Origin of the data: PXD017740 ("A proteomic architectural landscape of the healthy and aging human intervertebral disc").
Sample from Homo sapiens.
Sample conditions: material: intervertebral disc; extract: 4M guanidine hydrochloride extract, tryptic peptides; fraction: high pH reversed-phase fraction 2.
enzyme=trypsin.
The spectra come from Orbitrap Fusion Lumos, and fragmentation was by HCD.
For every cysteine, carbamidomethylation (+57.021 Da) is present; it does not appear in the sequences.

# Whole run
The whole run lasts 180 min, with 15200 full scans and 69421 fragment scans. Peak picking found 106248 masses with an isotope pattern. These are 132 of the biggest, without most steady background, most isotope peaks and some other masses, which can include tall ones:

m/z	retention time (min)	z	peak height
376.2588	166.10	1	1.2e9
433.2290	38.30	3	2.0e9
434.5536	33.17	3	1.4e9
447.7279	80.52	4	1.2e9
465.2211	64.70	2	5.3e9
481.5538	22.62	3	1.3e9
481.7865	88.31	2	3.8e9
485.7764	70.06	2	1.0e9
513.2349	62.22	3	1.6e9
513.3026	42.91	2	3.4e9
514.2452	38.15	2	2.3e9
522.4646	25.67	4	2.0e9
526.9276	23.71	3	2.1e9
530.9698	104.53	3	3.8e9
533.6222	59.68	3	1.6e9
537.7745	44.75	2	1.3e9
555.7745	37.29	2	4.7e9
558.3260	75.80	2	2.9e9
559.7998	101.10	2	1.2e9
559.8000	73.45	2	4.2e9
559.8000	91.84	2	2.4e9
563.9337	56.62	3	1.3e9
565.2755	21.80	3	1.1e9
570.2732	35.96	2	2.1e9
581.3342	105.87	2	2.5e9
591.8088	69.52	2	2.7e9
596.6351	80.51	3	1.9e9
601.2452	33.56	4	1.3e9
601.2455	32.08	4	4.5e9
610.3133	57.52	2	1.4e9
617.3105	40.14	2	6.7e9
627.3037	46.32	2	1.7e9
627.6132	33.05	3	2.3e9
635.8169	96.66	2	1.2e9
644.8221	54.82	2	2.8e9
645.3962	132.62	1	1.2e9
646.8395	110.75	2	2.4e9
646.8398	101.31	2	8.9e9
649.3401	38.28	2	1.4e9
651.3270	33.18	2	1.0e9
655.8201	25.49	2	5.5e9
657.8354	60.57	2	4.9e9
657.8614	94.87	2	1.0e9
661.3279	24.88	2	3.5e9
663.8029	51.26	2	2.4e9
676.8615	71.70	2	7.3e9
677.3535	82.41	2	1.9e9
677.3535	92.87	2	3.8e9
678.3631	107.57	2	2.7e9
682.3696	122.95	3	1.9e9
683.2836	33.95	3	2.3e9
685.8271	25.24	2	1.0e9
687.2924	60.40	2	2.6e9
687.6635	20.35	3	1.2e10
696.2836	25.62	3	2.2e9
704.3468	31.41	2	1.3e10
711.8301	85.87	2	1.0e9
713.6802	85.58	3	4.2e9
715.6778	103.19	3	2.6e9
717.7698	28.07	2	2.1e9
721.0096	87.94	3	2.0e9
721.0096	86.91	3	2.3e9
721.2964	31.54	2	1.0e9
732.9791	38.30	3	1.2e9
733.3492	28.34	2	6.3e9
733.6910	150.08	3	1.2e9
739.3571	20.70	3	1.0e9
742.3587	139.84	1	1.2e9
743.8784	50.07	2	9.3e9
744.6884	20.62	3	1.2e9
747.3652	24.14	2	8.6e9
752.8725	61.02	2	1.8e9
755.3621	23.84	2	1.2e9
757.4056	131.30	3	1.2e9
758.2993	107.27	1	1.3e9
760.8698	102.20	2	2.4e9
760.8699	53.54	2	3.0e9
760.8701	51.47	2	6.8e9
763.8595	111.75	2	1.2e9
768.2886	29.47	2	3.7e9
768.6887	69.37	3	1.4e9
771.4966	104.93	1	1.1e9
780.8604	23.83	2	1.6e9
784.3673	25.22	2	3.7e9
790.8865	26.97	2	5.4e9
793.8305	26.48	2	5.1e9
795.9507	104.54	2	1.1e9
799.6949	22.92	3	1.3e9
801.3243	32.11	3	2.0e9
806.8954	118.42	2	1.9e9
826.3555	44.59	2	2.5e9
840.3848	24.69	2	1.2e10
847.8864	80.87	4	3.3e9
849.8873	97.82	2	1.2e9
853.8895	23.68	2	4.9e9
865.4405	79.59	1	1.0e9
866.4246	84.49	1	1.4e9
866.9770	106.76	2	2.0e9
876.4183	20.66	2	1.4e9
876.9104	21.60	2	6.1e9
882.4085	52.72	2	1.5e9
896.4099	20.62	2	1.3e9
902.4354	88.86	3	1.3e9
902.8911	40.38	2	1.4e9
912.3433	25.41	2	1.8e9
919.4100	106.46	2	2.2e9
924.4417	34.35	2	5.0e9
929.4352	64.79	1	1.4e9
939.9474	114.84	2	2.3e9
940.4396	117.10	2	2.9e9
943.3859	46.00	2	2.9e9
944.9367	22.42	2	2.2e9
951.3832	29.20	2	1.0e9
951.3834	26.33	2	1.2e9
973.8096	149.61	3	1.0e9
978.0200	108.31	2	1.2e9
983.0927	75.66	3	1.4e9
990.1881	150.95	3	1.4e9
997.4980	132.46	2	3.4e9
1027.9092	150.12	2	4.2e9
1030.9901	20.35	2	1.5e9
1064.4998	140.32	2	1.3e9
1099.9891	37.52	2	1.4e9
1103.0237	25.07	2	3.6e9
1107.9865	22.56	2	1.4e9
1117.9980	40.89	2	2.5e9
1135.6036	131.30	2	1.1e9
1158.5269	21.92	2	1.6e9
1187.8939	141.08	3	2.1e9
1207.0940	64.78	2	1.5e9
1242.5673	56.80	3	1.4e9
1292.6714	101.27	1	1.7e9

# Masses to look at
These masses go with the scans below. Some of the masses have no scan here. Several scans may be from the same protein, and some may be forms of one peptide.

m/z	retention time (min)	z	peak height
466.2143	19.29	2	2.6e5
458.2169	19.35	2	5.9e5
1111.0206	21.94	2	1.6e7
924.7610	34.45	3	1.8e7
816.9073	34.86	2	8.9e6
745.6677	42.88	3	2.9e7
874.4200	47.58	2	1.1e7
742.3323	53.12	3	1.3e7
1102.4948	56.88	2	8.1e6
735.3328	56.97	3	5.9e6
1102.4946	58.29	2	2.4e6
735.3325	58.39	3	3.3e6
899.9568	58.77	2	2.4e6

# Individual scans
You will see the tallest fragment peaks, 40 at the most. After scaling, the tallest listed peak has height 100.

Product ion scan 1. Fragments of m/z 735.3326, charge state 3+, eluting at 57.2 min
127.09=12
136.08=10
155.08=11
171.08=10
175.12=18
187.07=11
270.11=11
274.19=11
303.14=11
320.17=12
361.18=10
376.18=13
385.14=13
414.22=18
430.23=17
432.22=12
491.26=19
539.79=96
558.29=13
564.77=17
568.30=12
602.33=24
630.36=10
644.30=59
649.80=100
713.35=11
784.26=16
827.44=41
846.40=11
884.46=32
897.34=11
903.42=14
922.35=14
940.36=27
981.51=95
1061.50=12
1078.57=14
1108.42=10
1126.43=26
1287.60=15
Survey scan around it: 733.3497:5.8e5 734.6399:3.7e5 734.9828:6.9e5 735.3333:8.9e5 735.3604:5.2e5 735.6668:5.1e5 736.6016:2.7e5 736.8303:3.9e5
Fragment annotation: 127.09 (internal-PG-CO); 155.08 (internal-PG); 175.12 (y1); 187.07 (b2); 270.11 (internal-PGD); 361.18 (y3); 385.14 (internal-PGDD); 414.22 (y8(2+)); 432.22 (y4); 491.26 (y10(2+)); 539.79 (y11(2+)); 568.30 (y12(2+)); 602.33 (y6); 713.35 (y7-NH3); 827.44 (y8); 884.46 (y9); 922.35 (b11-H2O); 940.36 (b11); 981.51 (y10); 1078.57 (y11); 1108.42 (b13-H2O); 1126.43 (b13)
Sequence: GEPGDDGPSGAEGPPGPQGLAGQ(deam)R, 0.90
From: Collagen alpha-1(II) chain (COL2A1, P02458)

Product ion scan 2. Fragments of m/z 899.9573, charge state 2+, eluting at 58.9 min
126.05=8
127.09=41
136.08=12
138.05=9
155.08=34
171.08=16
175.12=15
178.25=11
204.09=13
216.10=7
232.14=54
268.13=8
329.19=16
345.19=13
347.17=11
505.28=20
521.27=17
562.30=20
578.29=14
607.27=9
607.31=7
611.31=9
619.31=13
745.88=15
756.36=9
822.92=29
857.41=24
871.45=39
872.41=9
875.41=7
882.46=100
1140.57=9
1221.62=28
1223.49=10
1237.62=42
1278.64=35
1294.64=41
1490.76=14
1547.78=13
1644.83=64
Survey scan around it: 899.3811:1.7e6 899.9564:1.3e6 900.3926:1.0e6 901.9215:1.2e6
Fragment annotation: 127.09 (a2); 155.08 (b2); 171.08 (internal-P(ox)G); 175.12 (y1); 232.14 (y2); 268.13 (internal-GPP(ox)); 345.19 (y3); 505.28 (b6); 521.27 (internal-PVGPP(ox)G); 562.30 (b7); 619.31 (y13(2+)); 745.88 (y16(2+)); 756.36 (y8); 822.92 (y18(2+)); 857.41 (y9); 871.45 (y19(2+)); 1140.57 (y12); 1237.62 (y13); 1294.64 (y14); 1490.76 (y16); 1547.78 (y17); 1644.83 (y18)
Sequence: GPPGPVGPP(ox)GLTGPAGEP(ox)GR, 0.70; or GPPGPVGPP(ox)GLTGP(ox)AGEPGR, 0.05; or none of these, 0.25
From: Collagen alpha-1(II) chain (COL2A1, P02458), if the peptide is right

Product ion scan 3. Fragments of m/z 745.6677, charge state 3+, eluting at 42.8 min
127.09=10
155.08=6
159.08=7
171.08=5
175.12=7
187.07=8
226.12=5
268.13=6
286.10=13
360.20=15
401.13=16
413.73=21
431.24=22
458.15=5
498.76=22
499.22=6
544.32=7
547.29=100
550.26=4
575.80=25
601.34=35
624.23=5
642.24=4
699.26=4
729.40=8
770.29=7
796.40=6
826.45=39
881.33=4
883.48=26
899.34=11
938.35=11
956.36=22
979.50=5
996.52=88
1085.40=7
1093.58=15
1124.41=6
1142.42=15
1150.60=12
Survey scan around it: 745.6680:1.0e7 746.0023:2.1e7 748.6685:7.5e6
Fragment annotation: 127.09 (internal-GP-CO); 155.08 (internal-GP); 159.08 (a2); 171.08 (internal-P(ox)G); 175.12 (y1); 187.07 (b2); 226.12 (internal-PQ); 268.13 (internal-GPP(ox)); 286.10 (internal-P(ox)GD); 360.20 (y3); 401.13 (internal-P(ox)GDD); 413.73 (y8(2+)); 431.24 (y4); 458.15 (internal-P(ox)GDDG); 498.76 (y10(2+)); 499.22 (internal-PSGAEG); 544.32 (y5); 547.29 (y11(2+)); 550.26 (internal-PP(ox)GPQG); 575.80 (y12(2+)); 601.34 (y6); 729.40 (y7); 796.40 (y17(2+)); 826.45 (y8); 883.48 (y9); 938.35 (b11-H2O); 956.36 (b11); 979.50 (y10-NH3); 996.52 (y10); 1085.40 (b12); 1093.58 (y11); 1124.41 (b13-H2O); 1142.42 (b13); 1150.60 (y12)
Sequence: GEP(ox)GDDGPSGAEGPP(ox)GPQGLAGQR, 0.65; or none of these, 0.35
From: Collagen alpha-1(II) chain (COL2A1, P02458), if the peptide is right

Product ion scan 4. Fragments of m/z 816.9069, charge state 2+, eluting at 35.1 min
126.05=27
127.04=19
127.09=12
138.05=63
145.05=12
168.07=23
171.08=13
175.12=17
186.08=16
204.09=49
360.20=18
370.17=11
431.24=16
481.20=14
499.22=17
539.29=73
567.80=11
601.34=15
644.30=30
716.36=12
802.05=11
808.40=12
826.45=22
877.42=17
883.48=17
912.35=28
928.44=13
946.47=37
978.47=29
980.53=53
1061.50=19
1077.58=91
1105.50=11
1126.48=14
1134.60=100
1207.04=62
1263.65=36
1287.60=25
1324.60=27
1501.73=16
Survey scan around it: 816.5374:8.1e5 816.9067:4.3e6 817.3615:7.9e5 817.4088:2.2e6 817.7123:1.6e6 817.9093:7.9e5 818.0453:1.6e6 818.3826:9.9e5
Fragment annotation: 127.09 (a2); 175.12 (y1); 360.20 (y3); 370.17 (b5); 431.24 (y4); 481.20 (b6-H2O); 499.22 (b6); 539.29 (y11(2+)); 567.80 (y12(2+)); 601.34 (y6); 808.40 (prec-NH3(2+)); 826.45 (y8); 883.48 (y9); 980.53 (y10); 1077.58 (y11); 1134.60 (y12); 1263.65 (y13)
Sequence: GPSGAEGPPGPQGLAGQR, 0.99
From: Collagen alpha-1(II) chain (COL2A1, P02458)

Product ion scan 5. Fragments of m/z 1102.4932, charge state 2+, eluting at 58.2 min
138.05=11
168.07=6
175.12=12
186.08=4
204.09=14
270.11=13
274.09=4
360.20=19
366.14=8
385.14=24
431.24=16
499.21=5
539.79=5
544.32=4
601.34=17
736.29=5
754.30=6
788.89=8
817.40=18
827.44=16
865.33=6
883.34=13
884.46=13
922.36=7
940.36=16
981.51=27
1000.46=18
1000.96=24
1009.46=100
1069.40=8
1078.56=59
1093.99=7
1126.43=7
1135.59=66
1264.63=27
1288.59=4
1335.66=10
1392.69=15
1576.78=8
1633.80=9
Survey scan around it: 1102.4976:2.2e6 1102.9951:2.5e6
Same neutral mass as scan 1, in a different charge state. A modification may sit on another residue here, which would move the fragments between the two sites. Recurring here: scan 1's b11, b13, y1, y8, y9, y10 and y11.
Fragment annotation: 175.12 (y1); 270.11 (internal-PGD); 360.20 (y3); 385.14 (internal-PGDD); 431.24 (y4); 499.21 (internal-PSGAEG); 544.32 (y5); 601.34 (y6); 788.89 (y17(2+)); 817.40 (y18(2+)); 827.44 (y8); 884.46 (y9); 922.36 (b11-H2O); 940.36 (b11); 981.51 (y10); 1000.46 (y22-H2O(2+)); 1000.96 (y22-NH3(2+)); 1009.46 (y22(2+)); 1069.40 (b12); 1078.56 (y11); 1093.99 (prec-NH3(2+)); 1126.43 (b13); 1135.59 (y12); 1264.63 (y13); 1335.66 (y14); 1392.69 (y15); 1576.78 (y17); 1633.80 (y18)
Sequence: GEPGDDGPSGAEGPPGPQ(deam)GLAGQR, 0.98
From: Collagen alpha-1(II) chain (COL2A1, P02458)

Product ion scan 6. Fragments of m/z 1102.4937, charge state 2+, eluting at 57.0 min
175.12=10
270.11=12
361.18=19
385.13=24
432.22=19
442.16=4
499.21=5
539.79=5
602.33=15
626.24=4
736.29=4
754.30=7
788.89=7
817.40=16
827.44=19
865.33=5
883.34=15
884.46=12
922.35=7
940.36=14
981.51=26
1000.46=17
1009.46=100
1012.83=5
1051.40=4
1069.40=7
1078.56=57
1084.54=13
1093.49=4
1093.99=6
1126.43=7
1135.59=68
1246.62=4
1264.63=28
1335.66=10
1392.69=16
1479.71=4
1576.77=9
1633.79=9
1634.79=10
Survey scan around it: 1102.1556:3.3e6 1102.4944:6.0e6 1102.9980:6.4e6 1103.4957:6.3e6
The same precursor as scan 5. A modification may sit on another residue here, which would move the fragments between the two sites. Recurring here: that scan's y13, y14, y15, y17, y17(2+), y18, y18(2+) and y22(2+).
Fragment annotation: 175.12 (y1); 270.11 (internal-PGD); 361.18 (y3); 385.13 (internal-PGDD); 432.22 (y4); 442.16 (internal-PGDDG); 499.21 (internal-PSGAEG); 602.33 (y6); 788.89 (y17(2+)); 817.40 (y18(2+)); 827.44 (y8); 884.46 (y9); 922.35 (b11-H2O); 940.36 (b11); 981.51 (y10); 1000.46 (y22-H2O(2+)); 1009.46 (y22(2+)); 1051.40 (b12-H2O); 1069.40 (b12); 1078.56 (y11); 1093.49 (prec-H2O(2+)); 1093.99 (prec-NH3(2+)); 1126.43 (b13); 1135.59 (y12); 1246.62 (y13-H2O); 1264.63 (y13); 1335.66 (y14); 1392.69 (y15); 1479.71 (y16); 1576.77 (y17); 1633.79 (y18); 1634.79 (y18 13C)
Sequence: GEPGDDGPSGAEGPPGPQGLAGQ(deam)R, 0.95
From: Collagen alpha-1(II) chain (COL2A1, P02458)

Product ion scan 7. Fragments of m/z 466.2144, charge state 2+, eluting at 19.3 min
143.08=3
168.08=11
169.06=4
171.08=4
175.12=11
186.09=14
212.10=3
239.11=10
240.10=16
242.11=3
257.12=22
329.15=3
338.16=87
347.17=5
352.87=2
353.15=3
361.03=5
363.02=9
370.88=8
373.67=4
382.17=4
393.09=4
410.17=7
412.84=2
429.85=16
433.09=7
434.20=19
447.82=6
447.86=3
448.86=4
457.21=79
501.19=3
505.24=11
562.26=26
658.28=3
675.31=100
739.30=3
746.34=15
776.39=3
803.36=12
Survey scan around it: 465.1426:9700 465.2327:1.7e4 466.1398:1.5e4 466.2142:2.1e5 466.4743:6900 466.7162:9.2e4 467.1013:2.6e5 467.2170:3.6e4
Fragment annotation: 143.08 (internal-P(ox)G-CO); 168.08 (b2-H2O); 169.06 (b2-NH3); 171.08 (internal-P(ox)G); 175.12 (y1); 186.09 (b2); 239.11 (b3-H2O); 240.10 (b3-NH3); 242.11 (internal-GAP(ox)); 257.12 (b3); 329.15 (y7-H2O(2+)); 338.16 (y7(2+)); 347.17 (y3); 353.15 (b4-NH3); 373.67 (y8(2+)); 410.17 (b5-NH3); 434.20 (y4); 457.21 (prec-H2O(2+)); 501.19 (internal-P(ox)GASGD); 505.24 (y5); 562.26 (y6); 658.28 (y7-NH3); 675.31 (y7); 739.30 (b9-H2O); 746.34 (y8); 803.36 (y9)
Sequence: QGAP(ox)GASGDR, 0.90
From: Collagen alpha-1(II) chain (COL2A1, P02458)

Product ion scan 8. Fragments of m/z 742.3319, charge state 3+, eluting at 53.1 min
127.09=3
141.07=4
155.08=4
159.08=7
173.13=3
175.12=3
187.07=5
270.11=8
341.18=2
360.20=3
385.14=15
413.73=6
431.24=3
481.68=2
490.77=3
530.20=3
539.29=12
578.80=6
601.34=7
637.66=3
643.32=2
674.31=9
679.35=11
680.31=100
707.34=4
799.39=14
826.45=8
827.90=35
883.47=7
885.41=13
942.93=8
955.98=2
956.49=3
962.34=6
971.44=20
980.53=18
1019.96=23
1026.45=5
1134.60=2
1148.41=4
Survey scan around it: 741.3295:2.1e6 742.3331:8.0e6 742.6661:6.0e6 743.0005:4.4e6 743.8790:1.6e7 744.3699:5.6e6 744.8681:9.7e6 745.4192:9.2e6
Compared with scan 6, this peptide measures about 21.00 Da heavier. Shared peaks include that scan's y1. Moved by the same mass, divided by the ion's charge: that scan's y17(2+) to 799.39, y18(2+) to 827.90, y22(2+) to 1019.96.
Fragment annotation: 127.09 (internal-PG-CO); 155.08 (internal-PG); 159.08 (a2); 175.12 (y1); 187.07 (b2); 270.11 (internal-PGD); 360.20 (y3); 385.14 (internal-PGDD); 413.73 (y8(2+)); 431.24 (y4); 490.77 (y10(2+)); 539.29 (y11(2+)); 601.34 (y6); 643.32 (y13(2+)); 680.31 (y22(3+)); 707.34 (y15(2+)); 799.39 (y17(2+)); 826.45 (y8); 827.90 (y18(2+)); 883.47 (y9); 885.41 (y19(2+)); 942.93 (y20(2+)); 971.44 (y21(2+)); 980.53 (y10); 1019.96 (y22(2+)); 1134.60 (y12); 1148.41 (b13)
Sequence: GEPGDDGPSGAEGPPGPQGLAGQR plus a sodium ion in place of a proton (+21.982 Da), site not determined, 0.90
From: Collagen alpha-1(II) chain (COL2A1, P02458)

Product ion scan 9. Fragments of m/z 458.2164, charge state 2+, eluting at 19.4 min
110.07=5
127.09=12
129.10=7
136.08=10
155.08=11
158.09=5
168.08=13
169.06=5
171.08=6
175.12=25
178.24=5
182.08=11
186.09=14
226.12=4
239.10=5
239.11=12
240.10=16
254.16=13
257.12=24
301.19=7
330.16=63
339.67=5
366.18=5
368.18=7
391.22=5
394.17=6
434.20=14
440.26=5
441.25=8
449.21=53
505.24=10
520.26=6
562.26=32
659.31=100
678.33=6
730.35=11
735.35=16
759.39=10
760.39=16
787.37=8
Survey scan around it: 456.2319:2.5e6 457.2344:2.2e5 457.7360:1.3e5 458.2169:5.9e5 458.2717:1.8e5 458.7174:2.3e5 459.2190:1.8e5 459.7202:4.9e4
Compared with scan 7, this peptide measures about 16.00 Da lighter. Shared peaks include that scan's b2, b3, y1, y4, y5 and y6. Moved by the same mass, divided by the ion's charge: scan 7's y7 to 659.31, y7(2+) to 330.16, y8 to 730.35, y9 to 787.37.
Fragment annotation: 127.09 (internal-PG-CO); 155.08 (internal-PG); 158.09 (a2); 168.08 (b2-H2O); 169.06 (b2-NH3); 175.12 (y1); 186.09 (b2); 226.12 (internal-GAP); 239.11 (b3-H2O); 240.10 (b3-NH3); 257.12 (b3); 330.16 (y7(2+)); 394.17 (b5-NH3); 434.20 (y4); 449.21 (prec-H2O(2+)); 505.24 (y5); 562.26 (y6); 659.31 (y7); 730.35 (y8); 787.37 (y9)
Sequence: QGAPGASGDR, 0.99
From: Collagen alpha-1(II) chain (COL2A1, P02458)

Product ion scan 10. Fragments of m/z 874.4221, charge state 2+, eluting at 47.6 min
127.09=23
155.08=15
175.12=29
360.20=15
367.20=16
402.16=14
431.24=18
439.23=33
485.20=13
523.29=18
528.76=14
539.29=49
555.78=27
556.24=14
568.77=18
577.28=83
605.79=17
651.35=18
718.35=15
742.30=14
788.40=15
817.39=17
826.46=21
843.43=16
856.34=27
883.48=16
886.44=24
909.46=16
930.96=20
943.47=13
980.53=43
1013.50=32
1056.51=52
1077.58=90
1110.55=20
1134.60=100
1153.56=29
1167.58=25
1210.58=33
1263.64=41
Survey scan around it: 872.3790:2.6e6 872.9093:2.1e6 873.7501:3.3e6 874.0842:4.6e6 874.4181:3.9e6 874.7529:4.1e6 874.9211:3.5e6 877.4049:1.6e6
Relative to scan 4, this peptide measures about 115.03 Da heavier. Shared peaks include that scan's y4, y8, y9, y10, y11, y11(2+), y12 and y13. Moved by the same mass: that scan's b5 to 485.20 (b6 here).
Fragment annotation: 127.09 (internal-GP-CO); 155.08 (internal-GP); 175.12 (y1); 360.20 (y3); 431.24 (y4); 485.20 (b6); 539.29 (y11(2+)); 788.40 (y17(2+)); 826.46 (y8); 883.48 (y9); 980.53 (y10); 1077.58 (y11); 1134.60 (y12); 1263.64 (y13)
Sequence: DGPSGAEGPPGPQGLAGQR, 0.99
From: Collagen alpha-1(II) chain (COL2A1, P02458)

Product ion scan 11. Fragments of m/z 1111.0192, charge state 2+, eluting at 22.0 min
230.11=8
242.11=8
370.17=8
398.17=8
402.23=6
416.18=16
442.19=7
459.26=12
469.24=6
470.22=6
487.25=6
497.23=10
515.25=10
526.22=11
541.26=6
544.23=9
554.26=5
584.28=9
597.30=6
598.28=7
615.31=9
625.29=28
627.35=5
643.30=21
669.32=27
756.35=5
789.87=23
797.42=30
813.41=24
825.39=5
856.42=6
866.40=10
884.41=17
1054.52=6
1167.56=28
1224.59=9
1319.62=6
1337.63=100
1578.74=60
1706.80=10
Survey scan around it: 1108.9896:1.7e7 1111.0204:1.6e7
Fragment annotation: 230.11 (internal-TGA); 242.11 (internal-GAP(ox)); 398.17 (b5-H2O); 402.23 (y4); 416.18 (b5); 459.26 (y5); 487.25 (a6); 497.23 (b6-H2O); 515.25 (b6); 554.26 (b7-H2O); 584.28 (y13(2+)); 615.31 (a8); 625.29 (b8-H2O); 627.35 (y7); 643.30 (b8); 669.32 (y15(2+)); 756.35 (b9); 789.87 (y18(2+)); 797.42 (y9); 825.39 (y19(2+)); 856.42 (a11); 866.40 (b11-H2O); 884.41 (b11); 1054.52 (y12); 1167.56 (y13); 1224.59 (y14); 1319.62 (y15-H2O); 1337.63 (y15); 1578.74 (y18); 1706.80 (y20)
Sequence: GETGAVGAP(ox)GAP(ox)GP(ox)P(ox)GSP(ox)GPAGPTGK, 0.70; or none of these, 0.30
From: Collagen alpha-1(II) chain (COL2A1, P02458), if the peptide is right

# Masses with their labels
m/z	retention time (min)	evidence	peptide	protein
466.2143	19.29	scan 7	QGAP(ox)GASGDR	COL2A1
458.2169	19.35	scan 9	QGAPGASGDR	COL2A1
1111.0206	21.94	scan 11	GETGAVGAP(ox)GAP(ox)GP(ox)P(ox)GSP(ox)GPAGPTGK (uncertain)	COL2A1, if the peptide is right
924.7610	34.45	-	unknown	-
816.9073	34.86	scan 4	GPSGAEGPPGPQGLAGQR	COL2A1
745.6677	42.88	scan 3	GEP(ox)GDDGPSGAEGPP(ox)GPQGLAGQR (uncertain)	COL2A1, if the peptide is right
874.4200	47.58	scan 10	DGPSGAEGPPGPQGLAGQR	COL2A1
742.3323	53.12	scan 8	GEPGDDGPSGAEGPPGPQGLAGQR + a sodium ion in place of a proton (+21.982 Da) (site open)	COL2A1
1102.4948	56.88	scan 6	GEPGDDGPSGAEGPPGPQGLAGQ(deam)R	COL2A1
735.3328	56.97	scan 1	GEPGDDGPSGAEGPPGPQGLAGQ(deam)R	COL2A1
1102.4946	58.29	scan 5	GEPGDDGPSGAEGPPGPQ(deam)GLAGQR	COL2A1
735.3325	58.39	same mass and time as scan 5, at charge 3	GEPGDDGPSGAEGPPGPQ(deam)GLAGQR	COL2A1
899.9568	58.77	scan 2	GPPGPVGPP(ox)GLTGPAGEP(ox)GR (uncertain)	COL2A1, if the peptide is right

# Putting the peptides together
- Scans 1, 4, 5, 6, 7, 8, 9 and 10: 4 peptides of Collagen alpha-1(II) chain (COL2A1, P02458). These scans cover residues 957-980 and 1007-1016 of its 1487 residues. Scans 2, 3 and 11 may belong here too.